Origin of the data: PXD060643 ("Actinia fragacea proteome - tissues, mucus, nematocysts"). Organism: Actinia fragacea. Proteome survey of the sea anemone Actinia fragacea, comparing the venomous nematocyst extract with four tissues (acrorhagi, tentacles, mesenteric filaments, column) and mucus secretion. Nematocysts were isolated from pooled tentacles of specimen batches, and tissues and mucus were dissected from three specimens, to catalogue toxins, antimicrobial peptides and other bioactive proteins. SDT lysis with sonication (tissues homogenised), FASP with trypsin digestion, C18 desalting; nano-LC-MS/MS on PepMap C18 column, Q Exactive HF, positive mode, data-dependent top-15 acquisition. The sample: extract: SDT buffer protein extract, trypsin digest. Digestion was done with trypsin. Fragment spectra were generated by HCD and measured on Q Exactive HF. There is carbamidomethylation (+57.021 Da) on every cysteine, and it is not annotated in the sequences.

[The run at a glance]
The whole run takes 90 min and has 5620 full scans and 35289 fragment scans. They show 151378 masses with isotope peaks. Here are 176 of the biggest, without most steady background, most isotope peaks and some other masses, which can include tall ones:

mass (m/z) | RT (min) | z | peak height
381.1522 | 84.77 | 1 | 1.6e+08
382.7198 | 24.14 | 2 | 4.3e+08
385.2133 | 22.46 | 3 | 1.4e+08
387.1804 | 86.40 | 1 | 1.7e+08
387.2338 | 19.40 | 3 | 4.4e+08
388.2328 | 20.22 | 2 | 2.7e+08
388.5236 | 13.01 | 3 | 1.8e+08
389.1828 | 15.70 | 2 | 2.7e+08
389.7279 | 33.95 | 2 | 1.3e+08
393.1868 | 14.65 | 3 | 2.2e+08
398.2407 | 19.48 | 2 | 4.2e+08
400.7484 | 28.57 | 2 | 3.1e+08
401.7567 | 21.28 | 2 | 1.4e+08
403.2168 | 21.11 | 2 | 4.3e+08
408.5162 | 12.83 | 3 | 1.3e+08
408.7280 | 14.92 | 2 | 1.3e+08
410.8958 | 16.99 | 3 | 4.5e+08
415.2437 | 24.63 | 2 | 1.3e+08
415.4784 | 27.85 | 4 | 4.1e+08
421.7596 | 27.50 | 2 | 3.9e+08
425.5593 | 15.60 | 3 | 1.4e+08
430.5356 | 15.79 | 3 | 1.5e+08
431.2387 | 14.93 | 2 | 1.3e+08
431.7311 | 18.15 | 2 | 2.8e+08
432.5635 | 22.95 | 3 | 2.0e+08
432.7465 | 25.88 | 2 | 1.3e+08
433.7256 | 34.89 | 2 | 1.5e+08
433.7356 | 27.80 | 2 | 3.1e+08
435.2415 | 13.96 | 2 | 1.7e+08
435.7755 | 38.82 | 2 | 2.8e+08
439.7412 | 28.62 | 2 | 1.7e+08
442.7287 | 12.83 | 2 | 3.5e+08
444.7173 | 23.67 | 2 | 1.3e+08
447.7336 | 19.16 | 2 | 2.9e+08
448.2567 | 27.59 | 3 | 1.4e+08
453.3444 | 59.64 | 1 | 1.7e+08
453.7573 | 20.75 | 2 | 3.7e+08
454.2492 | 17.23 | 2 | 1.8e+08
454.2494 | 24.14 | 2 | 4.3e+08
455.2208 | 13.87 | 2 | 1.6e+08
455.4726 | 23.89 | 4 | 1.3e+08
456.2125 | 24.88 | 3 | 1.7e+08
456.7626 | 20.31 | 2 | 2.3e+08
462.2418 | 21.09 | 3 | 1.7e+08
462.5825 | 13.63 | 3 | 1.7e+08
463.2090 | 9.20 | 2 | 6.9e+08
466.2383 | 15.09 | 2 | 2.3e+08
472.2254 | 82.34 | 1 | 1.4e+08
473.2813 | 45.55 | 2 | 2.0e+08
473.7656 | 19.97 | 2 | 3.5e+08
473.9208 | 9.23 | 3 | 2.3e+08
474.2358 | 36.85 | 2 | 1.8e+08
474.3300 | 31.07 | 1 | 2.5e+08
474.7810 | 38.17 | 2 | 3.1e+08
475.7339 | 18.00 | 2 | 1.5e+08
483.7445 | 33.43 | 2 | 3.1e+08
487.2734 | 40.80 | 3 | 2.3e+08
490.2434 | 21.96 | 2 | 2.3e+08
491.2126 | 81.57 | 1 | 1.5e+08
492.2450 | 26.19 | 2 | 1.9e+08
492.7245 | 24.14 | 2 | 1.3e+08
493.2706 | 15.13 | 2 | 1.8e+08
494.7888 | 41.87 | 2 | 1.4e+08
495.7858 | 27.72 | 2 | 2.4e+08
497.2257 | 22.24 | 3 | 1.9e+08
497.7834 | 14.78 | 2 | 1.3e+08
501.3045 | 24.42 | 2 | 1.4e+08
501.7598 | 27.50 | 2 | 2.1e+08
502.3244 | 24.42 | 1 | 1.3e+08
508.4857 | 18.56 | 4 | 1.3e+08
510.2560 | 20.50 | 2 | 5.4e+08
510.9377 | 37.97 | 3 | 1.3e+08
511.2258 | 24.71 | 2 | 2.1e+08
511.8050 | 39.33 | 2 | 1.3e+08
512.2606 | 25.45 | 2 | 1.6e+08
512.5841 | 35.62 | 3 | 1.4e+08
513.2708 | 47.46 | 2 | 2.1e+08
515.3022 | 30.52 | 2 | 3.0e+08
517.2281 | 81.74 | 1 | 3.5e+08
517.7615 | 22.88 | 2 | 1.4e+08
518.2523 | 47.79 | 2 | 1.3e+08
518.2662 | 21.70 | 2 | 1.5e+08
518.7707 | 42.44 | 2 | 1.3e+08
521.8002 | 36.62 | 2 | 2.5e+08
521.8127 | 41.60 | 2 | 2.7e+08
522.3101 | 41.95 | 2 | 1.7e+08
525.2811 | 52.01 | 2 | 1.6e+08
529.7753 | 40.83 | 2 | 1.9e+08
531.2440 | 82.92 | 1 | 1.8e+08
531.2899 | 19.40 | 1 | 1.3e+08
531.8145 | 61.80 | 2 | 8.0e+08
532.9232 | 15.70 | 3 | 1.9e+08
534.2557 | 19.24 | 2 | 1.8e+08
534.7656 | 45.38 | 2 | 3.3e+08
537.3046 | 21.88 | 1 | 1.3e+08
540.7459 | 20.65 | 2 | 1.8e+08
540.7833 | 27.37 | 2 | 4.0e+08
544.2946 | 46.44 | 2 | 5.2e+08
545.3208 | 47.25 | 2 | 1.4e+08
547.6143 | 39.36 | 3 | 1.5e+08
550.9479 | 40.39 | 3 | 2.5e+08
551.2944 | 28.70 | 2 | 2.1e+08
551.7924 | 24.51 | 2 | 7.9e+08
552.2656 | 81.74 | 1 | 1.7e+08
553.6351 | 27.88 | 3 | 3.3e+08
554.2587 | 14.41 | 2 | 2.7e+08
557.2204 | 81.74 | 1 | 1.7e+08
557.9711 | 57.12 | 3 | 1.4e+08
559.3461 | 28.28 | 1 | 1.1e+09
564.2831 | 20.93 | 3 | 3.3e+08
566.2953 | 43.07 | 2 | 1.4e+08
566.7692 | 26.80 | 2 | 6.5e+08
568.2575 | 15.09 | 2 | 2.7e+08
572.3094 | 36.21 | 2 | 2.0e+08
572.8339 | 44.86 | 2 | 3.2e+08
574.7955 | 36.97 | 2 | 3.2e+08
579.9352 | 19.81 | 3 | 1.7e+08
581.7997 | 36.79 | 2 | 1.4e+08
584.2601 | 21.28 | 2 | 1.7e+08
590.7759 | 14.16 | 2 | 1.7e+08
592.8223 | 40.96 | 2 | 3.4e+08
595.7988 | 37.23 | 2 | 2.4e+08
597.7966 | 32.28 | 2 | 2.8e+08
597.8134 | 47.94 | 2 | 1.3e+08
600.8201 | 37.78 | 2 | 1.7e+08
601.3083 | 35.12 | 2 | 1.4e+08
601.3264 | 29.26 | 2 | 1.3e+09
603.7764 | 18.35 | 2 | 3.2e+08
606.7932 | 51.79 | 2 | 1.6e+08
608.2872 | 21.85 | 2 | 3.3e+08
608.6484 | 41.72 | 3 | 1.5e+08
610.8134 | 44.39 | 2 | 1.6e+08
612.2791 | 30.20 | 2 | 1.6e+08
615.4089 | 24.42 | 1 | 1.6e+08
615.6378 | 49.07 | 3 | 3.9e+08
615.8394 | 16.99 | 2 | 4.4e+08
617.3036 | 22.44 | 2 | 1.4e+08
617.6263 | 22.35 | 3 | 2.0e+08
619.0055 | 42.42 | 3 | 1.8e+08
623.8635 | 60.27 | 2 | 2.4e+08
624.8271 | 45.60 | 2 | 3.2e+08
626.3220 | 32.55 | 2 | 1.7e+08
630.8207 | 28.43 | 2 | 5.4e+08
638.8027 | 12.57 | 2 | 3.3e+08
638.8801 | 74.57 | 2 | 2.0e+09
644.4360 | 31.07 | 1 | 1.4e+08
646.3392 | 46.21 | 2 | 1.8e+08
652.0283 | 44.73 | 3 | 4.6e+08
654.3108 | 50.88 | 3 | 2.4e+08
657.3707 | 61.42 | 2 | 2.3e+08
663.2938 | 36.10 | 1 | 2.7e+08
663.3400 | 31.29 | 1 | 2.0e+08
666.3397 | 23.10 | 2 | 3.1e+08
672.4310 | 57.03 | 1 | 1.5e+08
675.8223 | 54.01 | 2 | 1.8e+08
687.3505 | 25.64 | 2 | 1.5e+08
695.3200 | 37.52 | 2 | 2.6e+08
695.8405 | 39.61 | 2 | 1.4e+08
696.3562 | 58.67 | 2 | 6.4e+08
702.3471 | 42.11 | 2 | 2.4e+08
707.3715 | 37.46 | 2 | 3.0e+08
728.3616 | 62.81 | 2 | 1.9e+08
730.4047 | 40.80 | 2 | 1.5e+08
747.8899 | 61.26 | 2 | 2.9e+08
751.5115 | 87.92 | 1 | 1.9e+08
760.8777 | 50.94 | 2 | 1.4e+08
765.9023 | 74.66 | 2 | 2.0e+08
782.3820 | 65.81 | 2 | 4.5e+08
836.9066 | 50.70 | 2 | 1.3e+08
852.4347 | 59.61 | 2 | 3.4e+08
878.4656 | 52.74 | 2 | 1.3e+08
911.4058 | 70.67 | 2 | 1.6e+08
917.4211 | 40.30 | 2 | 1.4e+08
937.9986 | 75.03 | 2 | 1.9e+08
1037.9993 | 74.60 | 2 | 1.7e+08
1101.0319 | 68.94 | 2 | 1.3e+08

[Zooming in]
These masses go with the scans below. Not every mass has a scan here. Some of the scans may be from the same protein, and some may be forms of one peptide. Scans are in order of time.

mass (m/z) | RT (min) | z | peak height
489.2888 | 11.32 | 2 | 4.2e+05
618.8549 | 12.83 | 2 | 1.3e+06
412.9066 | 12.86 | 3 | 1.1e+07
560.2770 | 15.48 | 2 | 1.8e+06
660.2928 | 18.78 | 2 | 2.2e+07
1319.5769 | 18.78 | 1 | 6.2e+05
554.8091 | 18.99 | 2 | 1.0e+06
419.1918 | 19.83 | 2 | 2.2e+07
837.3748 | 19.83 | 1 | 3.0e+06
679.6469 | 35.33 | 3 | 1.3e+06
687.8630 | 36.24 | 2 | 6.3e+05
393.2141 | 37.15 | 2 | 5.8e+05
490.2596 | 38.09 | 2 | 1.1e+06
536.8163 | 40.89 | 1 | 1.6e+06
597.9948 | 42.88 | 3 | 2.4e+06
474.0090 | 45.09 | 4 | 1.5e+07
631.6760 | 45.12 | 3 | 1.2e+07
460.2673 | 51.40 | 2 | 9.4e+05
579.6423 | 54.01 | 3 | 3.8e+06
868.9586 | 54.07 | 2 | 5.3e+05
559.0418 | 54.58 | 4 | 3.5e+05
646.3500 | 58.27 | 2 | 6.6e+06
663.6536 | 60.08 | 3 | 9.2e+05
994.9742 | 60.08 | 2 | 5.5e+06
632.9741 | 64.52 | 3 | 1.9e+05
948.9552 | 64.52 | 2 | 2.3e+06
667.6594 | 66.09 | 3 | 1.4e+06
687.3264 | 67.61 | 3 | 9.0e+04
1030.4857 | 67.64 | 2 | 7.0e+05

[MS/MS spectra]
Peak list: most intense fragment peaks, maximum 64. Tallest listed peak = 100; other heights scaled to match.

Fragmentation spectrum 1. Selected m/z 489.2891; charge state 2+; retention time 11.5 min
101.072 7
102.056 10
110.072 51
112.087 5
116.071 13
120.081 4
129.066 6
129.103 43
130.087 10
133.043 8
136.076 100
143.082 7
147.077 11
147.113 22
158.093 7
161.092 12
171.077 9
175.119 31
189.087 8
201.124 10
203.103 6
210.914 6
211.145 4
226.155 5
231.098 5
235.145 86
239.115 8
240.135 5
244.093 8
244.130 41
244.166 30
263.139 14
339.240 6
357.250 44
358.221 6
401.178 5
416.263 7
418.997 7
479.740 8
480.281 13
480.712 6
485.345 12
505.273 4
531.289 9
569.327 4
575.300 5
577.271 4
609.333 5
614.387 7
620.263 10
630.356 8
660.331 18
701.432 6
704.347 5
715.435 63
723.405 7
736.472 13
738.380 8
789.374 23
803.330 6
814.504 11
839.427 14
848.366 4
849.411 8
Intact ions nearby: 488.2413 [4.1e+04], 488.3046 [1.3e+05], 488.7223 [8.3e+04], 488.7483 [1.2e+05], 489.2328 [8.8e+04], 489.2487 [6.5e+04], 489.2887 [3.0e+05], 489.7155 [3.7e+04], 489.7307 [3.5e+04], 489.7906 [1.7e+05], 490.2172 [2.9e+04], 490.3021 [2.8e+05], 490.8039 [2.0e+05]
Peak identities: y1 = 147.113, y3 = 357.250, y4 = 485.345, y5 = 614.387, y6 = 715.435, y6^2+ = 358.221, y7 = 814.504, b2 = 263.139, y1-H2O = 129.103, y1-NH3 = 130.087, y3-H2O = 339.240, a2 = 235.145, precursor-H2O^2+ = 480.281, int. VT = 201.124, int. TE-CO = 203.103, int. PL = 211.145, int. KP = 226.155, int. TE = 231.098, imm. E = 102.056, imm. Y = 136.076
Ranking:
1. YVTEKPLK (secure)
Protein: Gelsolin-like protein 1 (LOC116300251, A0A6P8IEX9, Actinia tenebrosa)

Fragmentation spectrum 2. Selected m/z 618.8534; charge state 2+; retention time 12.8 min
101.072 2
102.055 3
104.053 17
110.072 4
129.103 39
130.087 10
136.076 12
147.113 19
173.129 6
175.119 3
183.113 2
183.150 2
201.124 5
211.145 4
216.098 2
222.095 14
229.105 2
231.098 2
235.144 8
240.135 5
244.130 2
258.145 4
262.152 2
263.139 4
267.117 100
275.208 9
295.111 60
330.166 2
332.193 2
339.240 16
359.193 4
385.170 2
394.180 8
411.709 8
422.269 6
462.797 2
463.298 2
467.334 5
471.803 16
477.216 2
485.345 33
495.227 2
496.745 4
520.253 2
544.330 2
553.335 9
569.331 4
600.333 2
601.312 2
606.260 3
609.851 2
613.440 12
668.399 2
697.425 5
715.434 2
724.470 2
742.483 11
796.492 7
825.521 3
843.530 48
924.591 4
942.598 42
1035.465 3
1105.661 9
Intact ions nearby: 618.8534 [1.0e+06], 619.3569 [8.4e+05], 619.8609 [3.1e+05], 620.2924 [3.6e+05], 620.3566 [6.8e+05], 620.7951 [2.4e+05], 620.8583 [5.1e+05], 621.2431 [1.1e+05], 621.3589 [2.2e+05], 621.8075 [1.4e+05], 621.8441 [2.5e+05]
Peak identities: y1 = 147.113, y2 = 275.208, y4 = 485.345, y5 = 613.440, y6 = 742.483, y7 = 843.530, y7^2+ = 422.269, y8 = 942.598, y8^2+ = 471.803, y9 = 1105.661, y9^2+ = 553.335, b2 = 295.111, b3 = 394.180, b4 = 495.227, y1-H2O = 129.103, y1-NH3 = 130.087, y4-H2O = 467.334, y6-H2O = 724.470, y7-H2O = 825.521, y8-H2O = 924.591, y8-H2O^2+ = 462.797, y9-H2O^2+ = 544.330, b4-H2O = 477.216, b5-H2O = 606.260, a2 = 267.117, precursor-H2O^2+ = 609.851, int. VT-CO = 173.129, int. VT-H2O = 183.113, int. PL-CO = 183.150, int. VT = 201.124, int. PL = 211.145, int. TE = 231.098, int. YV-CO = 235.144, int. EK-H2O = 240.135, int. EK = 258.145, int. YV = 263.139, int. VTE = 330.166, int. KPL = 339.240, int. TEK = 359.193, imm. E = 102.055, imm. M = 104.053, imm. Y = 136.076, y8-H2O^2+ M+1 = 463.298
Ranking:
1. MYVTEKPLKK (secure)
Protein: Gelsolin-like protein 1 (LOC116300251, A0A6P8IEX9, Actinia tenebrosa)

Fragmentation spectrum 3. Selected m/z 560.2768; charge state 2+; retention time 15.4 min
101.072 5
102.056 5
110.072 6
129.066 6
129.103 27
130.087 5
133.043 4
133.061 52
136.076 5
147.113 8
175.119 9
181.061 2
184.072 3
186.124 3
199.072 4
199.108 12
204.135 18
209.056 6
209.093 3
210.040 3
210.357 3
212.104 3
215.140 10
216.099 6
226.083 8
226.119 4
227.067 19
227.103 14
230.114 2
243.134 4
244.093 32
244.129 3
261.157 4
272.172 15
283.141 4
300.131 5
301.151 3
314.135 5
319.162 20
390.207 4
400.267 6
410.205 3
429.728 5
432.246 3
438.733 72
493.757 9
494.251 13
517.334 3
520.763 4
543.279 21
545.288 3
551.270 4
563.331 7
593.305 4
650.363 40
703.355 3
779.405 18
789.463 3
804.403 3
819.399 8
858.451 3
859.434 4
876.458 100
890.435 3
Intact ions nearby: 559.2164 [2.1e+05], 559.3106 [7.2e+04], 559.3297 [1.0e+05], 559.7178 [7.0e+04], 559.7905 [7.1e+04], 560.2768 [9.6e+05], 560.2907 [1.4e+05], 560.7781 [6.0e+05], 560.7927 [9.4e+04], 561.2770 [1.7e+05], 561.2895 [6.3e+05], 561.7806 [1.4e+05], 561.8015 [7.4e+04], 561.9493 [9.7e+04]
Peak identities: y1 = 175.119, y2 = 272.172, y3 = 400.267, y4 = 563.331, y5 = 650.363, y6 = 779.405, y6^2+ = 390.207, y7 = 876.458, y7^2+ = 438.733, b2 = 244.093, y7-H2O = 858.451, y7-NH3 = 859.434, y7-H2O^2+ = 429.728, y8-H2O^2+ = 493.757, y8-NH3^2+ = 494.251, b2-H2O = 226.083, b2-NH3 = 227.067, a2 = 216.099, precursor-H2O^2+ = 551.270, int. PE-CO = 199.108, int. PE-H2O = 209.093, int. QP = 226.119, int. PE = 227.103, int. PES = 314.135, imm. Q = 101.072, imm. E = 102.056, imm. Y = 136.076
Ranking:
1. DQPESYKPR (secure)
Protein: Gelsolin-like protein 1 (LOC116300251, A0A6P8IEX9, Actinia tenebrosa)

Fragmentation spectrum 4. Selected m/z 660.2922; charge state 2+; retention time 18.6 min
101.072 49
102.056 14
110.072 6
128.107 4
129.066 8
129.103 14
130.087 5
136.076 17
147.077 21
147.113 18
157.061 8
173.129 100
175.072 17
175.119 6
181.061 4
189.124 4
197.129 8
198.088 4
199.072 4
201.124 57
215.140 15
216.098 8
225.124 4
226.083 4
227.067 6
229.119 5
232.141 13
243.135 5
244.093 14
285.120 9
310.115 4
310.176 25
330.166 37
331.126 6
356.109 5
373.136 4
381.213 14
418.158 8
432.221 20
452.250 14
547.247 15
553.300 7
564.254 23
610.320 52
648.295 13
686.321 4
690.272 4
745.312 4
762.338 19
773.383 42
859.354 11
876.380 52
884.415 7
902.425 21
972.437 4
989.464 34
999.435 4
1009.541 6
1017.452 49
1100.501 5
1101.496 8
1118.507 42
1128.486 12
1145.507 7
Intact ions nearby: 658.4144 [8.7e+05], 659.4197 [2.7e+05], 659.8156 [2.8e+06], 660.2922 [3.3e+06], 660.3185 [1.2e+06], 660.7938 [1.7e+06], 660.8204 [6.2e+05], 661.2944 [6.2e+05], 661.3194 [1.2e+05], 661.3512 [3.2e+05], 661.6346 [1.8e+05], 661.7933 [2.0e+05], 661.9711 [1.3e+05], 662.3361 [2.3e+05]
Peak identities: y1 = 147.113, y2 = 310.176, y3 = 381.213, y4 = 452.250, y5 = 553.300, y6 = 610.320, y7 = 773.383, y8 = 902.425, y9 = 1017.452, y10 = 1145.507, b2 = 175.072, b4 = 418.158, y1-H2O = 129.103, y1-NH3 = 130.087, y8-H2O = 884.415, y9-H2O = 999.435, y10-NH3 = 1128.486, y10-H2O^2+ = 564.254, b2-H2O = 157.061, b3-H2O = 285.120, a2 = 147.077, int. SQD = 331.126, int. QDE = 373.136, imm. Q = 101.072, imm. E = 102.056, imm. Y = 136.076
Ranking:
1. SSQDEYGTAAYK (secure)
Protein: Gelsolin-like protein 1 (LOC116300251, A0A6P8IEX9, Actinia tenebrosa)

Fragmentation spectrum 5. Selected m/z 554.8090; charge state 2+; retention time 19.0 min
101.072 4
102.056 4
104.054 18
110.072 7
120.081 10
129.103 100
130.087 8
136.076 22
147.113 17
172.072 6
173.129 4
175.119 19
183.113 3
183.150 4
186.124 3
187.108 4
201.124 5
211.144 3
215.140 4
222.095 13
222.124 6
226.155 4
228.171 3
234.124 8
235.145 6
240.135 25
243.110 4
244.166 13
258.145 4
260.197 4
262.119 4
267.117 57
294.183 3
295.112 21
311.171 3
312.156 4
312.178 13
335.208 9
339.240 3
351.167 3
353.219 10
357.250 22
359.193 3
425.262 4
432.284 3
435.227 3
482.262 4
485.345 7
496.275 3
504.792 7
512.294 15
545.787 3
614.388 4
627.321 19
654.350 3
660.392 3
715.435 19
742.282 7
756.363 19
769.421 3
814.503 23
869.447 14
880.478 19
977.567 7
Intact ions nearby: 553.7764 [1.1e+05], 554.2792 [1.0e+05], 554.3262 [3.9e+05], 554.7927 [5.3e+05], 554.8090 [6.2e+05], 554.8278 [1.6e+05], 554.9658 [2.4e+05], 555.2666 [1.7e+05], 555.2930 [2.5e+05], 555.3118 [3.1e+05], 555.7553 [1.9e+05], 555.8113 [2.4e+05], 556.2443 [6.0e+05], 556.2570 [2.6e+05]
Relative to scan 2, this peptide measures about 128.09 Da lighter. The peaks in common include that scan's b2 and y1. Moved by the same mass: scan 2's y4 to 357.250 (y3 here), y5 to 485.345 (y4 here), y6 to 614.388 (y5 here), y7 to 715.435 (y6 here), y8 to 814.503 (y7 here).
Peak identities: y1 = 147.113, y2 = 260.197, y3 = 357.250, y4 = 485.345, y5 = 614.388, y6 = 715.435, y7 = 814.503, y8 = 977.567, b2 = 295.112, y1-H2O = 129.103, y1-NH3 = 130.087, y3-H2O = 339.240, a2 = 267.117, int. TEK = 359.193, imm. E = 102.056, imm. M = 104.054, imm. Y = 136.076
Ranking:
1. MYVTEKPLK (secure)
Protein: Gelsolin-like protein 1 (LOC116300251, A0A6P8IEX9, Actinia tenebrosa)

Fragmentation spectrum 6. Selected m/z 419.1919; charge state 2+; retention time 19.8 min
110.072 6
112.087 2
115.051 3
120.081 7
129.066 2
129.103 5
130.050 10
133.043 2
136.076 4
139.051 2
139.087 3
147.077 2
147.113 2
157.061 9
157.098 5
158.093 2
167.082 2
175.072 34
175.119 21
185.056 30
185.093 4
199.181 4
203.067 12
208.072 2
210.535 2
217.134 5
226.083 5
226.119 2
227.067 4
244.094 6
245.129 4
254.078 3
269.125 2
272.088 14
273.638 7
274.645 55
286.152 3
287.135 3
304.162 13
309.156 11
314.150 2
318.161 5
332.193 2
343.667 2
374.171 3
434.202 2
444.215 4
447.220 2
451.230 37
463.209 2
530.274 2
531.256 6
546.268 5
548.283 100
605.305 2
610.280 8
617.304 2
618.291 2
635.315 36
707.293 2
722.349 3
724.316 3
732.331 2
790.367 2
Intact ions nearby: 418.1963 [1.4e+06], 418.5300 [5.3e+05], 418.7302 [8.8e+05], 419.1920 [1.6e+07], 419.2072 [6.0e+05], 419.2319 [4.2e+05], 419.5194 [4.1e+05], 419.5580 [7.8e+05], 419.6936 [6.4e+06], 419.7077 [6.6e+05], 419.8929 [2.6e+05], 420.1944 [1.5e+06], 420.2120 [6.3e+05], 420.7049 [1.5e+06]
Peak identities: y1 = 175.119, y2 = 304.162, y3 = 451.230, y4 = 548.283, y4^2+ = 274.645, y5 = 635.315, y5^2+ = 318.161, y6 = 722.349, b2 = 203.067, y1-NH3 = 158.093, y2-H2O = 286.152, y2-NH3 = 287.135, y3-NH3 = 434.202, y4-H2O = 530.274, y4-NH3 = 531.256, y5-H2O = 617.304, y5-NH3 = 618.291, y5-H2O^2+ = 309.156, b2-H2O = 185.056, b3-H2O = 272.088, a2 = 175.072, int. SP-CO = 157.098, int. SP-H2O = 167.082, int. SP = 185.093, int. PF-CO = 217.134, int. PF = 245.129, int. PFE = 374.171, imm. R-NH3 = 112.087, imm. F = 120.081
Ranking:
1. DSSPFER (secure)
Protein: Gelsolin-like protein 1 (LOC116300251, A0A6P8IEX9, Actinia tenebrosa)

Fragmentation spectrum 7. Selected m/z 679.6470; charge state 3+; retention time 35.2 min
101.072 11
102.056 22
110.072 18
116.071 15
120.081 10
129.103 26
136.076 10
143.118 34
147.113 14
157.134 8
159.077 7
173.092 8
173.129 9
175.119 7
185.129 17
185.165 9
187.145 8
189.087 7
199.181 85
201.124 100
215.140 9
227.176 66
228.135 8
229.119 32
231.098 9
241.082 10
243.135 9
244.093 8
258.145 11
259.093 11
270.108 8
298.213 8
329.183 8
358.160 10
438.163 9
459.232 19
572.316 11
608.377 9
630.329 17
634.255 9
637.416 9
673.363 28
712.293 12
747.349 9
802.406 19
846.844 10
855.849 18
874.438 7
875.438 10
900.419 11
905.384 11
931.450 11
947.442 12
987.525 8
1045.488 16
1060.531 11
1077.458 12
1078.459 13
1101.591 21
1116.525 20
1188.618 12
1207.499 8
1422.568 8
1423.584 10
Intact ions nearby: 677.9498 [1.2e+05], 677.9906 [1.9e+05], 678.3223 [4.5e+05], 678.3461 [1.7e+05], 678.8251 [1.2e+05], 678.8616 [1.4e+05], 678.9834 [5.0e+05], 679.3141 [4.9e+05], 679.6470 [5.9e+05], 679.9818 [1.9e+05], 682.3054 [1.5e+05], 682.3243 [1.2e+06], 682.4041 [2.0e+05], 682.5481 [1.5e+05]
Peak identities: y1 = 116.071, y5 = 634.255, y6 = 747.349, y9 = 1078.459, y10 = 1207.499, y12 = 1423.584, y12^2+ = 712.293, y15^2+ = 855.849, y16^2+ = 905.384, b2 = 227.176, y15-H2O^2+ = 846.844, a2 = 199.181, imm. E = 102.056, imm. H = 110.072
Ranking:
1. LLVGTESEESQ[Deamidated]DLHEDHP as its M+1 isotope (uncertain)
2. LLVGTESEESQDLHEDHP as its M+2 isotope (outside chance)
A deamidated peptide is hard to tell from a heavier isotope of the unmodified one.
Protein: Sorting nexin-30-like (LOC116300180, A0A6P8IBU1, Actinia tenebrosa), if the peptide is right

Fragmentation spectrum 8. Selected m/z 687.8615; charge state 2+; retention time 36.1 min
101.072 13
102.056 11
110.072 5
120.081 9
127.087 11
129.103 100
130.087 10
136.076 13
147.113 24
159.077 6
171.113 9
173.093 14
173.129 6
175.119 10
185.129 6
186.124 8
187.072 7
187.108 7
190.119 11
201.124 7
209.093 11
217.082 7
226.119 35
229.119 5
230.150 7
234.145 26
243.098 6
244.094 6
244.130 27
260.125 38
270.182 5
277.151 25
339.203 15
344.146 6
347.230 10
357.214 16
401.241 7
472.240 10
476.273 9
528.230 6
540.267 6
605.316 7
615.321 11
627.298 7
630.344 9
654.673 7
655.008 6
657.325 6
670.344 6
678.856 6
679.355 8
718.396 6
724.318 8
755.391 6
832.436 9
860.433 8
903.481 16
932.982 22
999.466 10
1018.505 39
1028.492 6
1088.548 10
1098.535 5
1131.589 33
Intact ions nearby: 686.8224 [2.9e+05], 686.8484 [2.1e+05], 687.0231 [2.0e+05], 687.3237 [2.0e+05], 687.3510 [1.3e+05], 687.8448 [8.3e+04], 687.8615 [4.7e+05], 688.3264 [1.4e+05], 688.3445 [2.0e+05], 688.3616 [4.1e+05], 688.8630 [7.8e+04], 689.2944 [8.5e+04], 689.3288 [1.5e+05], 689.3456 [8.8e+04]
Peak identities: y1 = 147.113, y2 = 234.145, y3 = 347.230, y4 = 476.273, y5 = 605.316, y6 = 718.396, y7 = 832.436, y8 = 903.481, y9 = 1018.505, y10 = 1131.589, y11^2+ = 630.344, b2 = 244.130, b3 = 357.214, b4 = 472.240, b6 = 657.325, b9 = 1028.492, y1-H2O = 129.103, y1-NH3 = 130.087, b2-H2O = 226.119, b3-H2O = 339.203, precursor-H2O^2+ = 678.856, imm. E = 102.056, precursor-H2O^2+ M+1 = 679.355
Ranking:
1. DKLDANIEELSK (secure)
Protein: Sorting nexin-30-like (LOC116300180, A0A6P8IBU1, Actinia tenebrosa)

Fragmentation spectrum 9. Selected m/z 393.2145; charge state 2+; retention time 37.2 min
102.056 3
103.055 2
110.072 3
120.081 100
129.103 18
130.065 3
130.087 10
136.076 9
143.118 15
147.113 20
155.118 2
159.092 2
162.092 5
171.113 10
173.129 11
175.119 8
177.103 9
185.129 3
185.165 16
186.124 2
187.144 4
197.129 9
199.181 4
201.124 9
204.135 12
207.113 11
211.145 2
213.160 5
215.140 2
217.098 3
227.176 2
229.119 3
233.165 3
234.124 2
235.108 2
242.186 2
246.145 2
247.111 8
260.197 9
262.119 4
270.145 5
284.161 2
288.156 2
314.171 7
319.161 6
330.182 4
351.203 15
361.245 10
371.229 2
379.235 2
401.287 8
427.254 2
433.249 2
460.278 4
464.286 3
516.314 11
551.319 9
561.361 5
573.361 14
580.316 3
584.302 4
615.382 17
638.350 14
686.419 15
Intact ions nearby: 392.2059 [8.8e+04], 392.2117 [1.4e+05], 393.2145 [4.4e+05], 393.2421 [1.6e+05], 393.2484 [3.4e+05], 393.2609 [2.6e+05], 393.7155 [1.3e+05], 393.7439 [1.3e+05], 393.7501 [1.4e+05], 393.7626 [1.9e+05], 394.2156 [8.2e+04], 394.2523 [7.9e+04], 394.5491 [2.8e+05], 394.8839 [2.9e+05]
Peak identities: y1 = 147.113, y2 = 204.135, y3 = 351.203, y4 = 464.286, y5 = 551.319, y6 = 638.350, b2 = 235.108, y1-H2O = 129.103, y1-NH3 = 130.087, y2-H2O = 186.124, b2-H2O = 217.098, a2 = 207.113, int. SSL-H2O = 270.145, int. SSL = 288.156, imm. F = 120.081
Ranking:
1. FSSLFGK (secure)
Protein: Sorting nexin-30-like (LOC116300180, A0A6P8IBU1, Actinia tenebrosa)

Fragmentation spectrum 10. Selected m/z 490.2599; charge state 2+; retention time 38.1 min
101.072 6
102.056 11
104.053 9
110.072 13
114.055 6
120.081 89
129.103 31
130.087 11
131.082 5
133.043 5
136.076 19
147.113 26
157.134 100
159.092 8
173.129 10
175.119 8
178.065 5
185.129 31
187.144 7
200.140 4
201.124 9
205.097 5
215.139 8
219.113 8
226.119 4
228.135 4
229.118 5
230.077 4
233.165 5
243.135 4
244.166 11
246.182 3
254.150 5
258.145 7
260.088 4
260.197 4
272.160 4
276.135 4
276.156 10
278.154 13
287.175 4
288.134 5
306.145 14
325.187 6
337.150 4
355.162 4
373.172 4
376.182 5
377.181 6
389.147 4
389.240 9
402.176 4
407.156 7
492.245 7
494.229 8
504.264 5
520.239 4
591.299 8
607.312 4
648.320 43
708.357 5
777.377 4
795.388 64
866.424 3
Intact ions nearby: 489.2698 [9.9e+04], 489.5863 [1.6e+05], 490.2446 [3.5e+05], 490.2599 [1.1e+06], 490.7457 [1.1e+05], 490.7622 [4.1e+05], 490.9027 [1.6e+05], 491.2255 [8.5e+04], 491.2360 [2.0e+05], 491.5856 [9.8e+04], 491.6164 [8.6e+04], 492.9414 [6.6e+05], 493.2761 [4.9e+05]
Peak identities: y1 = 147.113, y2 = 276.156, y3 = 389.240, y4 = 504.264, y5 = 591.299, y6 = 648.320, y7 = 795.388, b2 = 185.129, y1-H2O = 129.103, y1-NH3 = 130.087, y2-H2O = 258.145, y7-H2O = 777.377, a2 = 157.134, int. DL-CO = 201.124, int. FG = 205.097, int. LE-CO = 215.139, int. DL = 229.118, int. LE = 243.135, int. GSD = 260.088, int. GSDL = 373.172, int. FGSD = 407.156, imm. E = 102.056, imm. F = 120.081
Ranking:
1. ALFGSDLEK (favoured)
2. ALFGSDIEK (outside chance)
Mass alone cannot separate the I and L versions.
Protein: Gelsolin-like protein 1 (LOC116300251, A0A6P8IEX9, Actinia tenebrosa)

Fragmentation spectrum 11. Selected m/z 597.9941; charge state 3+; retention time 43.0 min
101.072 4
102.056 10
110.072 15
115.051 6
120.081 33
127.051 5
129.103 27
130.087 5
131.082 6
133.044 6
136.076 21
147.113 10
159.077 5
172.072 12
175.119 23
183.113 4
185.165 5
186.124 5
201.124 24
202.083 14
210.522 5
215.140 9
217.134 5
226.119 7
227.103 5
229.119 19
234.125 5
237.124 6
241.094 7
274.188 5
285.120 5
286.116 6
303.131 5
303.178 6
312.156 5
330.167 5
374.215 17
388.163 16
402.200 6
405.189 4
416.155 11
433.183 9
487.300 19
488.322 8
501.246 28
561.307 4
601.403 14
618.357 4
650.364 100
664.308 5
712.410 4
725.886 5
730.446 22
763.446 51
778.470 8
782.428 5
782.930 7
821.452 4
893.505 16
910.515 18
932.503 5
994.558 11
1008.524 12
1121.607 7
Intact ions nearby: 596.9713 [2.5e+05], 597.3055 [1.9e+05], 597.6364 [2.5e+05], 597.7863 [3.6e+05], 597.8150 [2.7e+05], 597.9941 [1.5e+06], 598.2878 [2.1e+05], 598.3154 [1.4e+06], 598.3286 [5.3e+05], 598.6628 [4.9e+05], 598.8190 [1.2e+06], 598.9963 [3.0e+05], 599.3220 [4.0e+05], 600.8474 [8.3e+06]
Peak identities: y1 = 175.119, y6 = 778.470, y8 = 1008.524, y9 = 1121.607, y9^2+ = 561.307, y12^2+ = 725.886, y13^2+ = 782.428, b2 = 229.119, a2 = 201.124, int. LDT-H2O = 312.156, int. LDT = 330.167, imm. Q = 101.072, imm. E = 102.056, imm. H = 110.072, y13^2+ M+1 = 782.930
Ranking:
1. VELDTLLDDKPIQHR (secure)
Protein: Gelsolin-like protein 1 (LOC116300251, A0A6P8IEX9, Actinia tenebrosa)

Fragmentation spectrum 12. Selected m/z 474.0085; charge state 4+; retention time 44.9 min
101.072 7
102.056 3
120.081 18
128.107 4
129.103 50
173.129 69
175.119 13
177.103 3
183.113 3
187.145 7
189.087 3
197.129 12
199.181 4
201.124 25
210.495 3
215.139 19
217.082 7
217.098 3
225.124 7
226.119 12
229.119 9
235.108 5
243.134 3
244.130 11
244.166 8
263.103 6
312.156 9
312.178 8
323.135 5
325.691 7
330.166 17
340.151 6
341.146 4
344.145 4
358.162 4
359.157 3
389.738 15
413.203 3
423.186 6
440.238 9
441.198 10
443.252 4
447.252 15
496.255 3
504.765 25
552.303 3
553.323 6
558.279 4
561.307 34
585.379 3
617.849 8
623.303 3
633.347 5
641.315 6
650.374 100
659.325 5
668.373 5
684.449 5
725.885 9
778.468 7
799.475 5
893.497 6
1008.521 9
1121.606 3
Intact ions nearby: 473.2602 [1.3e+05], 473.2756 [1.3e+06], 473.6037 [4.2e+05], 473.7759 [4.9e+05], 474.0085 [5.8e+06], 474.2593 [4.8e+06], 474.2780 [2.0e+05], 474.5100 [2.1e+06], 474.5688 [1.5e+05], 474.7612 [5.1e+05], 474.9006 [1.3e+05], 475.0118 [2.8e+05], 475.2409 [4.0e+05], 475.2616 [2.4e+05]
Compared with scan 11, this peptide measures about 101.04 Da heavier. Recurring here: that scan's y1, y6, y8, y9, y9^2+ and y12^2+. Moved by the same mass: that scan's b2 to 330.166 (b3 here).
Peak identities: y1 = 175.119, y2 = 312.178, y3 = 440.238, y4 = 553.323, y5 = 650.374, y5^2+ = 325.691, y6 = 778.468, y6^2+ = 389.738, y7 = 893.497, y7^2+ = 447.252, y8 = 1008.521, y8^2+ = 504.765, y9 = 1121.606, y9^2+ = 561.307, y10^2+ = 617.849, y11^2+ = 668.373, y12^2+ = 725.885, b2 = 201.124, b3 = 330.166, b4 = 443.252, b5 = 558.279, b6 = 659.325, y5-NH3 = 633.347, y8-NH3^2+ = 496.255, y9-H2O^2+ = 552.303, b2-H2O = 183.113, b3-H2O = 312.156, b6-H2O = 641.315, a2 = 173.129, int. TL-CO = 187.145, int. DT-CO = 189.087, int. TL-H2O = 197.129, int. TL = 215.139, int. DT = 217.082, int. EL-H2O = 225.124, int. VE = 229.119, int. EL = 243.134, int. DK = 244.130, int. ELD-H2O = 340.151, int. LDD = 344.145, int. ELD = 358.162, int. DDK = 359.157, imm. Q = 101.072, imm. E = 102.056
Ranking:
1. TVELDTLLDDKPIQHR (secure)
Protein: Gelsolin-like protein 1 (LOC116300251, A0A6P8IEX9, Actinia tenebrosa)

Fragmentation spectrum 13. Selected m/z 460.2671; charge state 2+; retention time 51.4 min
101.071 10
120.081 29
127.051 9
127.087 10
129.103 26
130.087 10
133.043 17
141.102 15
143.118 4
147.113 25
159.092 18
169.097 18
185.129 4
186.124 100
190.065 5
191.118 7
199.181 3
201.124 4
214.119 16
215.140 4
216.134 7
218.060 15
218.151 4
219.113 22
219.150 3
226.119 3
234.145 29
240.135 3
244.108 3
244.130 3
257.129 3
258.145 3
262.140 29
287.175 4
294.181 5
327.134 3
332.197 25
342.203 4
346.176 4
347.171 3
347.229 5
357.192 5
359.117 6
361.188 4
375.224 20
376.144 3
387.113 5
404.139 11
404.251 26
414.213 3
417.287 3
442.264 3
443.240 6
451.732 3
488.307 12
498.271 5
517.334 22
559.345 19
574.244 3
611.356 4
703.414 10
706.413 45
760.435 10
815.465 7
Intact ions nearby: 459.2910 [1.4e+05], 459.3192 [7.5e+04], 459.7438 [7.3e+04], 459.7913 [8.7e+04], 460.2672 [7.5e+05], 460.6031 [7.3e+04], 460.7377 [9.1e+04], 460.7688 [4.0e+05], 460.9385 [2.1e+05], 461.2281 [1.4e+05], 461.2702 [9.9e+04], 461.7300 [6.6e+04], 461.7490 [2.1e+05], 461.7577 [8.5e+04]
Peak identities: y1 = 147.113, y2 = 262.140, y3 = 375.224, y4 = 488.307, y5 = 559.345, y6 = 706.413, b2 = 214.119, b3 = 361.188, y1-H2O = 129.103, y1-NH3 = 130.087, y2-H2O = 244.130, b4-H2O = 414.213, a2 = 186.124, int. AL = 185.129, int. FA-CO = 191.118, int. FA = 219.113, int. FAL = 332.197, int. LID = 342.203, imm. F = 120.081
Ranking:
1. NVFALIDK (secure)
Protein: Uncharacterized protein LOC116303061 (LOC116303061, A0A6P8IMV3, Actinia tenebrosa)

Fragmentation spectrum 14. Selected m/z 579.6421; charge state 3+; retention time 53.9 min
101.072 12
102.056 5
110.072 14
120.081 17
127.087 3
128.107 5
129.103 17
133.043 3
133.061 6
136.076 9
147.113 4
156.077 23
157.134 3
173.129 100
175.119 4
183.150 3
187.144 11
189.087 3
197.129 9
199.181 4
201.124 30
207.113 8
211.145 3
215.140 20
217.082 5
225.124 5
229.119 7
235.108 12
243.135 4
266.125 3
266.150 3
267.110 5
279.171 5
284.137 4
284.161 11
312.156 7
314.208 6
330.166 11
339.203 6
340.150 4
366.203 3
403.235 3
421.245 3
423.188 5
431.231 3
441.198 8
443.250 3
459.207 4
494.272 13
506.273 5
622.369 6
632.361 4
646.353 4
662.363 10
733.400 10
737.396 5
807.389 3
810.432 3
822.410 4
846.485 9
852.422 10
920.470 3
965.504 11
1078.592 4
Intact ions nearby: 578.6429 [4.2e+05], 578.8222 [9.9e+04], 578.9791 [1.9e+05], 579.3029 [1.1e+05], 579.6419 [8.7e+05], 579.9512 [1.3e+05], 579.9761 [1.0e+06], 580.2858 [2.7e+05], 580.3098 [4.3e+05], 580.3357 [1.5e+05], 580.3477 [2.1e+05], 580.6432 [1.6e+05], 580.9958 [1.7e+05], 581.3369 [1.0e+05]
Against scan 12, the neutral mass is about 156.10 Da lighter. Recurring here: that scan's b2, b3 and b4. Moved by the same mass: scan 12's y2 to 156.077 (y1 here), y3 to 284.137 (y2 here), y5 to 494.272 (y4 here), y6 to 622.369 (y5 here), y7 to 737.396 (y6 here).
Peak identities: y1 = 156.077, y2 = 284.137, y4 = 494.272, y5 = 622.369, y6 = 737.396, y7 = 852.422, y8 = 965.504, y9 = 1078.592, b2 = 201.124, b3 = 330.166, b4 = 443.250, y2-H2O = 266.125, y2-NH3 = 267.110, b3-H2O = 312.156, a2 = 173.129, int. PI-CO = 183.150, int. TL-CO = 187.144, int. DT-CO = 189.087, int. TL-H2O = 197.129, int. PI = 211.145, int. TL = 215.140, int. DT = 217.082, int. EL-H2O = 225.124, int. VE = 229.119, int. EL = 243.135, int. PIQ = 339.203, int. ELDT = 459.207, imm. Q = 101.072, imm. E = 102.056, imm. H = 110.072
Ranking:
1. TVELDTLLDDKPIQH (secure)
Protein: Gelsolin-like protein 1 (LOC116300251, A0A6P8IEX9, Actinia tenebrosa)

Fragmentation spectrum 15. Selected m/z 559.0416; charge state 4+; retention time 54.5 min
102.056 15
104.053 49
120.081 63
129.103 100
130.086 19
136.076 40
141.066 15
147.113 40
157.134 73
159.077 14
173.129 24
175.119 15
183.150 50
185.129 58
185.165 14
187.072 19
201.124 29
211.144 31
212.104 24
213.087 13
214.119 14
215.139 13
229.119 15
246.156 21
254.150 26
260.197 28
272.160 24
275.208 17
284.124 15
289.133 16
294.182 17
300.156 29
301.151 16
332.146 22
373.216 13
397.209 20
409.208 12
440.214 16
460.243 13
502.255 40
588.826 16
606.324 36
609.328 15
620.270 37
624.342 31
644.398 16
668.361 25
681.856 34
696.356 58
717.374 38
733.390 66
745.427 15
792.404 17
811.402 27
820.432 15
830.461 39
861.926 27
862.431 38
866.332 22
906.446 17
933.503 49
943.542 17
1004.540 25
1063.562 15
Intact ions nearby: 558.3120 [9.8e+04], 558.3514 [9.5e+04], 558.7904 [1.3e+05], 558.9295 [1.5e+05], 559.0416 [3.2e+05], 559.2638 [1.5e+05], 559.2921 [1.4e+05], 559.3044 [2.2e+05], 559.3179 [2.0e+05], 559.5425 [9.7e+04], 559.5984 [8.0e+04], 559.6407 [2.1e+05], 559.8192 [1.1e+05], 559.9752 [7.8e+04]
Peak identities: y1 = 147.113, y2 = 275.208, y7 = 820.432, y9 = 1063.562, y10^2+ = 588.826, y11^2+ = 624.342, y12^2+ = 681.856, y13^2+ = 717.374, y15^2+ = 811.402, y16^2+ = 861.926, b2 = 185.129, b3 = 300.156, b4 = 397.209, b7 = 668.361, y1-H2O = 129.103, y1-NH3 = 130.086, a2 = 157.134, a3 = 272.160, int. ADP = 284.124, imm. M = 104.053, y16^2+ M+1 = 862.431
Ranking:
1. LADPLTGMADALDKNCSALKK as its M+1 isotope (secure)
Protein: Sorting nexin-30-like (LOC116300180, A0A6P8IBU1, Actinia tenebrosa)

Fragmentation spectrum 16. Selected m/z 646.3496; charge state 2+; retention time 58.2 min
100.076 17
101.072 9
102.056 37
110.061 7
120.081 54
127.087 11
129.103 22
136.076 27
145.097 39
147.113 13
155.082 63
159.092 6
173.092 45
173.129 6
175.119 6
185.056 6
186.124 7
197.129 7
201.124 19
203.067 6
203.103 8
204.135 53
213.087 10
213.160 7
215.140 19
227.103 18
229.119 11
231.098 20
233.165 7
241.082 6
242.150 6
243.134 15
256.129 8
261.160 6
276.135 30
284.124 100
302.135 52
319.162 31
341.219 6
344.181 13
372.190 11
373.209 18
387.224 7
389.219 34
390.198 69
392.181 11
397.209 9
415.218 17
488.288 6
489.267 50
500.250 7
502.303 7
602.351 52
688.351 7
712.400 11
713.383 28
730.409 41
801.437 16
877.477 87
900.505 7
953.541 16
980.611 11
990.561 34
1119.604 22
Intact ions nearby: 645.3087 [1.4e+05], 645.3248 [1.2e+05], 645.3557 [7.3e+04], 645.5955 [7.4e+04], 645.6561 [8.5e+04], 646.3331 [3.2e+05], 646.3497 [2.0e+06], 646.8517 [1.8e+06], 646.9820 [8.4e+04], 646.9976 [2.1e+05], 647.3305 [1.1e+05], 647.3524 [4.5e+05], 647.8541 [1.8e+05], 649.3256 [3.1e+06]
Peak identities: y1 = 147.113, y3 = 373.209, y6 = 688.351, y7 = 801.437, y8 = 900.505, b2 = 229.119, b3 = 392.181, y1-H2O = 129.103, a2 = 201.124, imm. E = 102.056, imm. Y = 136.076
Ranking:
1. DLYVLVTDPEK (probable)
Protein: Sorting nexin-30-like (LOC116300180, A0A6P8IBU1, Actinia tenebrosa)

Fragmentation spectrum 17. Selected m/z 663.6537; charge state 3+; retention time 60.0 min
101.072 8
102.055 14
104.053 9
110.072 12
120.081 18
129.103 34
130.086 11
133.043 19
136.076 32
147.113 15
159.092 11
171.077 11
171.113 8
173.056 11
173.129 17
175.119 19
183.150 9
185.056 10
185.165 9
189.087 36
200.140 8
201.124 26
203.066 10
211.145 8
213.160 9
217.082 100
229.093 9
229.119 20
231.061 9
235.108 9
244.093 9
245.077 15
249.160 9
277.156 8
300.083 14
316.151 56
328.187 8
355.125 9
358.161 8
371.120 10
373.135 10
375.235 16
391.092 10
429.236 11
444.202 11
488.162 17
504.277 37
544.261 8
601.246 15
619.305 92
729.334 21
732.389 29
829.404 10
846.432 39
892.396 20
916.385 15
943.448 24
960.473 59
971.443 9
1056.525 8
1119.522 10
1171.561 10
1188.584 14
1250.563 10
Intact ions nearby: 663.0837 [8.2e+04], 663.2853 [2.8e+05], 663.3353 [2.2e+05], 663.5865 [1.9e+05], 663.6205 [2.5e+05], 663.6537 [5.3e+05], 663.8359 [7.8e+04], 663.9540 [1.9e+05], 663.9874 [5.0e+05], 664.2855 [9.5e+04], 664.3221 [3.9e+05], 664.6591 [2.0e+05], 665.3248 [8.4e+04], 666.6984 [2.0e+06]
Peak identities: y1 = 175.119, y3 = 375.235, y4 = 504.277, y5 = 619.305, y6 = 732.389, y7 = 846.432, y8 = 960.473, y10 = 1188.584, b2 = 217.082, b3 = 316.151, b4 = 429.236, b5 = 544.261, b8 = 916.385, y7-NH3 = 829.404, y8-NH3 = 943.448, y9-NH3 = 1056.525, y10-NH3 = 1171.561, a2 = 189.087, int. SL-CO = 173.129, int. VL-CO = 185.165, int. SL = 201.124, int. VL = 213.160, int. NN = 229.093, int. EV = 229.119, int. QD = 244.093, int. DE = 245.077, int. VLD = 328.187, int. DEQ-H2O = 355.125, int. LDE = 358.161, int. DEQ = 373.135, int. DEQD = 488.162, imm. Q = 101.072, imm. E = 102.055
Ranking:
1. SEVLDEQDINNLDESLR (secure)
Protein: Gelsolin-like protein 1 (LOC116300251, A0A6P8IEX9, Actinia tenebrosa)

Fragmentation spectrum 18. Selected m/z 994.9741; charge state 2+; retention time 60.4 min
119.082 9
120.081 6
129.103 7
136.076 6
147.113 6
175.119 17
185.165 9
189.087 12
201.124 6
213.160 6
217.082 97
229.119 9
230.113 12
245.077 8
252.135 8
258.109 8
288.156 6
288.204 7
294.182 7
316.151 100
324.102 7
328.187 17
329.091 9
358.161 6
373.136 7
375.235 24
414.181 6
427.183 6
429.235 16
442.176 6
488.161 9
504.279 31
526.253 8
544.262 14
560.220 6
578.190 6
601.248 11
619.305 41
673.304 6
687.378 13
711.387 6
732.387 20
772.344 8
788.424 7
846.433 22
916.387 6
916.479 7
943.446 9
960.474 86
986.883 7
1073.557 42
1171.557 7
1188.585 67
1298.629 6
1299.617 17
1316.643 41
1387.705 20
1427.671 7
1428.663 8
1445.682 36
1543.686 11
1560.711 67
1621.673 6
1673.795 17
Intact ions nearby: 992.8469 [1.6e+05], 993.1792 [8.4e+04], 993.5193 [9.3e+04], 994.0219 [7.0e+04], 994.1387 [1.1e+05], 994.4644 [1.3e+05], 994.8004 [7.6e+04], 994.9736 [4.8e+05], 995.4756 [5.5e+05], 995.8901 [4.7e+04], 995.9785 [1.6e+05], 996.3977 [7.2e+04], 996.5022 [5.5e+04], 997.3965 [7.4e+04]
The same neutral mass as scan 17, in a different charge state and at about the same time. Recurring here: that scan's y1, y3, y4, y5, y6, y7, y8 and y10.
Peak identities: y1 = 175.119, y2 = 288.204, y3 = 375.235, y4 = 504.279, y5 = 619.305, y6 = 732.387, y7 = 846.433, y8 = 960.474, y9 = 1073.557, y10 = 1188.585, y11 = 1316.643, y12 = 1445.682, y13 = 1560.711, y14 = 1673.795, b2 = 217.082, b3 = 316.151, b4 = 429.235, b5 = 544.262, b6 = 673.304, b8 = 916.387, y8-NH3 = 943.446, y10-NH3 = 1171.557, y11-H2O = 1298.629, y11-NH3 = 1299.617, y12-H2O = 1427.671, y12-NH3 = 1428.663, y13-NH3 = 1543.686, y13-NH3^2+ = 772.344, b5-H2O = 526.253, a2 = 189.087, a3 = 288.156, int. VL-CO = 185.165, int. SL = 201.124, int. VL = 213.160, int. EV = 229.119, int. EQ-CO = 230.113, int. DE = 245.077, int. EQ = 258.109, int. VLD = 328.187, int. LDE = 358.161, int. DEQ = 373.136, int. DEQD = 488.161
Ranking:
1. SEVLDEQDINNLDESLR (secure)
Protein: Gelsolin-like protein 1 (LOC116300251, A0A6P8IEX9, Actinia tenebrosa)

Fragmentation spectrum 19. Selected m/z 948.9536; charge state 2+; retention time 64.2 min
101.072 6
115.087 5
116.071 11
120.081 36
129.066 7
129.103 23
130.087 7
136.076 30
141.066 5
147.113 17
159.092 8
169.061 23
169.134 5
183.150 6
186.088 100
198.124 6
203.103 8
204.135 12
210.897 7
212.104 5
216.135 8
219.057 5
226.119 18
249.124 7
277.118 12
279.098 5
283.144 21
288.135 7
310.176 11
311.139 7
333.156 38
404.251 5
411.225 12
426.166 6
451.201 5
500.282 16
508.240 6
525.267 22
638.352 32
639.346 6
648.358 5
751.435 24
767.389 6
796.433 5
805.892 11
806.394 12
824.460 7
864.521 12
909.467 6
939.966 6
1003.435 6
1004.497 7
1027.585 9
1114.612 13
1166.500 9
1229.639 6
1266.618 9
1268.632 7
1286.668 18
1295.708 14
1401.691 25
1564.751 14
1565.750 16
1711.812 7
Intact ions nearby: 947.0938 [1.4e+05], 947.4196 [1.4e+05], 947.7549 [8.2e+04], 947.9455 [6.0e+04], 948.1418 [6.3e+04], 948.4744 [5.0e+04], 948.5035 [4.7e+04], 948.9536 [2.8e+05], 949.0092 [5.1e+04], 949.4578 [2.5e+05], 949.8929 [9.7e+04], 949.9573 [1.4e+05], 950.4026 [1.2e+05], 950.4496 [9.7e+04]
Peak identities: y1 = 147.113, y2 = 310.176, y3 = 411.225, y4 = 525.267, y5 = 638.352, y6 = 751.435, y7 = 864.521, y8 = 1027.585, y9 = 1114.612, y10 = 1229.639, y11 = 1286.668, y12 = 1401.691, y13 = 1564.751, y14 = 1711.812, b2 = 186.088, b3 = 333.156, y1-H2O = 129.103, y1-NH3 = 130.087, y4-NH3 = 508.240, b2-NH3 = 169.061, int. YD = 279.098, int. FY-CO = 283.144, int. FY = 311.139, int. FYD = 426.166, imm. Q = 101.072, imm. F = 120.081, imm. Y = 136.076, y13 M+1 = 1565.750
Ranking:
1. GQFYDGDSYIILNTYK (secure)
Protein: Gelsolin-like protein 1 (LOC116300251, A0A6P8IEX9, Actinia tenebrosa)

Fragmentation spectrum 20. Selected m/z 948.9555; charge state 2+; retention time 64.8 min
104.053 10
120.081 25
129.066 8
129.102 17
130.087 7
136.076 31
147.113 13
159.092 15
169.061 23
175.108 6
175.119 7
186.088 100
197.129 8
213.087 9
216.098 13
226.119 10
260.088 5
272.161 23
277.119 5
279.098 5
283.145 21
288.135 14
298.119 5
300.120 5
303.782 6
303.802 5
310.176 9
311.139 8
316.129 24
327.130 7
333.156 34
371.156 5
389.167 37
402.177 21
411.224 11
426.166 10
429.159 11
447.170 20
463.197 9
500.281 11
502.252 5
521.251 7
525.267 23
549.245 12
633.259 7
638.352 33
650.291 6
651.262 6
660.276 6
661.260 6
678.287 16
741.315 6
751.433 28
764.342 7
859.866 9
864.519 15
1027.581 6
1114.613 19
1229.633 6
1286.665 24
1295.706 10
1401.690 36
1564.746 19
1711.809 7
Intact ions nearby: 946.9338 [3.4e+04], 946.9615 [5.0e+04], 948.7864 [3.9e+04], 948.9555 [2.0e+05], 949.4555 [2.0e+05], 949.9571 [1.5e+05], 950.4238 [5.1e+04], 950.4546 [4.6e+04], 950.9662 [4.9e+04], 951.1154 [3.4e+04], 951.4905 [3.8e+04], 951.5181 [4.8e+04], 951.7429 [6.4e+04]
The same precursor as scan 19. Shared peaks include scan 19's y7, y8, y9, y10, y11, y12, y13 and y14.
Peak identities: y1 = 147.113, y2 = 310.176, y3 = 411.224, y4 = 525.267, y5 = 638.352, y6 = 751.433, y7 = 864.519, y8 = 1027.581, y9 = 1114.613, y10 = 1229.633, y11 = 1286.665, y12 = 1401.690, y13 = 1564.746, y14 = 1711.809, b2 = 186.088, b3 = 333.156, y1-H2O = 129.102, y1-NH3 = 130.087, b2-NH3 = 169.061, b3-NH3 = 316.129, int. NT = 216.098, int. GDS = 260.088, int. YD = 279.098, int. FY-CO = 283.145, int. FY = 311.139, int. FYD = 426.166, imm. F = 120.081, imm. Y = 136.076
Ranking:
1. GQFYDGDSYIILNTYK (secure)
Protein: Gelsolin-like protein 1 (LOC116300251, A0A6P8IEX9, Actinia tenebrosa)

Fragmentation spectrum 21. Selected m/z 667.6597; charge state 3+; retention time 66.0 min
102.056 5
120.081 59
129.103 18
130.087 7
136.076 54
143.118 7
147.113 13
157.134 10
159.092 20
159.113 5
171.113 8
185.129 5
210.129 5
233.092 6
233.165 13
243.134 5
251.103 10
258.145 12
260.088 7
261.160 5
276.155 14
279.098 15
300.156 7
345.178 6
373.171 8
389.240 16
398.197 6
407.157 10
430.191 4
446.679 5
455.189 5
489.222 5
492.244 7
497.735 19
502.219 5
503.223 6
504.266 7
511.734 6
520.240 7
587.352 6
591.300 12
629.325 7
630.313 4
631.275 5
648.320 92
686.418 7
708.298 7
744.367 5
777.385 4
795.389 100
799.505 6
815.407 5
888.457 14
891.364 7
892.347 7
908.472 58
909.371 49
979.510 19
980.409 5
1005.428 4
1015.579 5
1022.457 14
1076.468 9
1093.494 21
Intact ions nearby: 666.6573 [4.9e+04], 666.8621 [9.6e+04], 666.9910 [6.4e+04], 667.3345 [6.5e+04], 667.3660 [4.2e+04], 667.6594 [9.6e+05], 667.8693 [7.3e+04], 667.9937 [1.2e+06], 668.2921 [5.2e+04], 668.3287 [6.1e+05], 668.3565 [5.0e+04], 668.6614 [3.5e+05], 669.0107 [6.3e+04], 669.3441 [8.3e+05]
Peak identities: y1 = 147.113, y2 = 276.155, y3 = 389.240, y4 = 504.266, y5 = 591.300, y6 = 648.320, y7 = 795.389, y7^2+ = 398.197, y8 = 908.472, y9 = 979.510, b2 = 279.098, b5 = 708.298, b7 = 909.371, b7^2+ = 455.189, b8 = 1022.457, b8^2+ = 511.734, b9 = 1093.494, y1-H2O = 129.103, y1-NH3 = 130.087, y2-H2O = 258.145, y6-H2O = 630.313, y7-H2O = 777.385, b7-H2O = 891.364, b7-NH3 = 892.347, b7-NH3^2+ = 446.679, b8-NH3 = 1005.428, b8-NH3^2+ = 503.223, b9-NH3 = 1076.468, a2 = 251.103, int. LA-CO = 157.134, int. LA = 185.129, int. LF-CO = 233.165, int. LE = 243.134, int. GSD = 260.088, int. LF = 261.160, int. GSDL = 373.171, int. FGSD = 407.157, int. DSNL = 430.191, imm. E = 102.056, imm. F = 120.081, imm. Y = 136.076, imm. W = 159.092
Ranking:
1. YDWKDSNLALFGSDLEK (uncertain)
2. YDWKDSNLALFGSDIEK (uncertain)
Mass alone cannot separate the I and L versions.
Protein: Gelsolin-like protein 1 (LOC116300251, A0A6P8IEX9, Actinia tenebrosa)

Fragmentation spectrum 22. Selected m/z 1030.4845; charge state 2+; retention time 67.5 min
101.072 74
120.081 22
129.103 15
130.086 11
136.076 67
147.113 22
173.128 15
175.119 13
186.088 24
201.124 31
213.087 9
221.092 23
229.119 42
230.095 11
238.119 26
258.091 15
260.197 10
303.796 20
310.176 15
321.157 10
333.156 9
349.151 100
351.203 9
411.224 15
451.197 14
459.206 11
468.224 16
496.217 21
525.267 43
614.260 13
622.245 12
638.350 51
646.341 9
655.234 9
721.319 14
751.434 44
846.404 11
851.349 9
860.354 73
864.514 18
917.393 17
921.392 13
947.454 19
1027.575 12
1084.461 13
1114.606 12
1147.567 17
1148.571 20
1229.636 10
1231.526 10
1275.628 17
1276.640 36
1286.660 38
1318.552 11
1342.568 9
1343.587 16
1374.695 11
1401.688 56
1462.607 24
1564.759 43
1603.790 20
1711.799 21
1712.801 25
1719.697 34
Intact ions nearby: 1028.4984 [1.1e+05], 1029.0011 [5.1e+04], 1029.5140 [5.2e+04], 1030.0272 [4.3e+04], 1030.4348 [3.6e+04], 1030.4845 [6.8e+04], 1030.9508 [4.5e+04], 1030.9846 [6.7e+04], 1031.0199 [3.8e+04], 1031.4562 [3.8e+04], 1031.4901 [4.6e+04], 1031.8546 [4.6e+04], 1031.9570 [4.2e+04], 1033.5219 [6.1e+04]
Relative to scan 20, the neutral mass is about 163.06 Da heavier. Recurring here: scan 20's y6, y7, y8, y9, y10, y11, y12 and y13. Moved by the same mass: scan 20's b2 to 349.151 (b3 here), b3 to 496.217 (b4 here).
Peak identities: y1 = 147.113, y2 = 310.176, y3 = 411.224, y4 = 525.267, y5 = 638.350, y6 = 751.434, y7 = 864.514, y8 = 1027.575, y9 = 1114.606, y10 = 1229.636, y11 = 1286.660, y12 = 1401.688, y13 = 1564.759, b2 = 221.092, b3 = 349.151, b4 = 496.217, y1-H2O = 129.103, y1-NH3 = 130.086, a3 = 321.157, a4 = 468.224, int. GQ = 186.088, int. GQF = 333.156, imm. Q = 101.072, imm. F = 120.081, imm. Y = 136.076
Ranking:
1. YGQFYDGDSYIILNTYK (secure)
Protein: Gelsolin-like protein 1 (LOC116300251, A0A6P8IEX9, Actinia tenebrosa)

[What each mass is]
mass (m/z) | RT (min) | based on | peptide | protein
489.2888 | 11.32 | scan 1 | YVTEKPLK | Gelsolin-like protein 1 (A0A6P8IEX9)
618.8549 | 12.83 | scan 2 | MYVTEKPLKK | Gelsolin-like protein 1 (A0A6P8IEX9)
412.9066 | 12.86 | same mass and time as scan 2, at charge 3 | MYVTEKPLKK | Gelsolin-like protein 1 (A0A6P8IEX9)
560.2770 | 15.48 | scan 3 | DQPESYKPR | Gelsolin-like protein 1 (A0A6P8IEX9)
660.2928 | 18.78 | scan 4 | SSQDEYGTAAYK | Gelsolin-like protein 1 (A0A6P8IEX9)
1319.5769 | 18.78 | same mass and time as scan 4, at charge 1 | SSQDEYGTAAYK | Gelsolin-like protein 1 (A0A6P8IEX9)
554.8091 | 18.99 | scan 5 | MYVTEKPLK | Gelsolin-like protein 1 (A0A6P8IEX9)
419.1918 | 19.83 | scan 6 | DSSPFER | Gelsolin-like protein 1 (A0A6P8IEX9)
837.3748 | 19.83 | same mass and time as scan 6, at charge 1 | DSSPFER | Gelsolin-like protein 1 (A0A6P8IEX9)
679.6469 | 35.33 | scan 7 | LLVGTESEESQ[Deamidated]DLHEDHP as its M+1 isotope (uncertain) | Sorting nexin-30-like (A0A6P8IBU1), if the peptide is right
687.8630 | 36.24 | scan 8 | DKLDANIEELSK | Sorting nexin-30-like (A0A6P8IBU1)
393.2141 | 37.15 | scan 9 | FSSLFGK | Sorting nexin-30-like (A0A6P8IBU1)
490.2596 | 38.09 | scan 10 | ALFGSDLEK (I or L uncertain) | Gelsolin-like protein 1 (A0A6P8IEX9)
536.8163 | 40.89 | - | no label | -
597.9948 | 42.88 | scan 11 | VELDTLLDDKPIQHR | Gelsolin-like protein 1 (A0A6P8IEX9)
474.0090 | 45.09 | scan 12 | TVELDTLLDDKPIQHR | Gelsolin-like protein 1 (A0A6P8IEX9)
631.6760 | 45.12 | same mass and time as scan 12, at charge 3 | TVELDTLLDDKPIQHR | Gelsolin-like protein 1 (A0A6P8IEX9)
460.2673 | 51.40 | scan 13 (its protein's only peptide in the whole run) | NVFALIDK | Uncharacterized protein LOC116303061 (A0A6P8IMV3) (rests on one peptide)
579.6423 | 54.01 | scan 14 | TVELDTLLDDKPIQH | Gelsolin-like protein 1 (A0A6P8IEX9)
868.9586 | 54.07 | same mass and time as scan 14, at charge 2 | TVELDTLLDDKPIQH | Gelsolin-like protein 1 (A0A6P8IEX9)
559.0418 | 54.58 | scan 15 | LADPLTGMADALDKNCSALKK as its M+1 isotope | Sorting nexin-30-like (A0A6P8IBU1)
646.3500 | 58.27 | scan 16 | DLYVLVTDPEK | Sorting nexin-30-like (A0A6P8IBU1)
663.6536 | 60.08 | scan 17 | SEVLDEQDINNLDESLR | Gelsolin-like protein 1 (A0A6P8IEX9)
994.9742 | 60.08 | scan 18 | SEVLDEQDINNLDESLR | Gelsolin-like protein 1 (A0A6P8IEX9)
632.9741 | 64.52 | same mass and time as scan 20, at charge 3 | GQFYDGDSYIILNTYK | Gelsolin-like protein 1 (A0A6P8IEX9)
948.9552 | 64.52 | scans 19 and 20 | GQFYDGDSYIILNTYK | Gelsolin-like protein 1 (A0A6P8IEX9)
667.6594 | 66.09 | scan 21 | YDWKDSNLALFGSDLEK (I or L uncertain) | Gelsolin-like protein 1 (A0A6P8IEX9)
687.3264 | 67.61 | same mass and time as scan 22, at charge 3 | YGQFYDGDSYIILNTYK | Gelsolin-like protein 1 (A0A6P8IEX9)
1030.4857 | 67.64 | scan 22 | YGQFYDGDSYIILNTYK | Gelsolin-like protein 1 (A0A6P8IEX9)

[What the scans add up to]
- Scans 1, 2, 3, 4, 5, 6, 10, 11, 12, 14, 17, 18, 19, 20, 21 and 22: 14 peptides of Gelsolin-like protein 1 (LOC116300251, A0A6P8IEX9, Actinia tenebrosa). These scans cover residues 10-26, 66-82, 102-129, 160-168, 179-188, 212-218 and 238-254 of its 369 residues.
- Scans 8, 9, 15 and 16: 4 peptides of Sorting nexin-30-like (LOC116300180, A0A6P8IBU1, Actinia tenebrosa). These scans cover residues 76-86, 279-299, 364-370 and 381-392 of its 468 residues. Scan 7 may belong here too.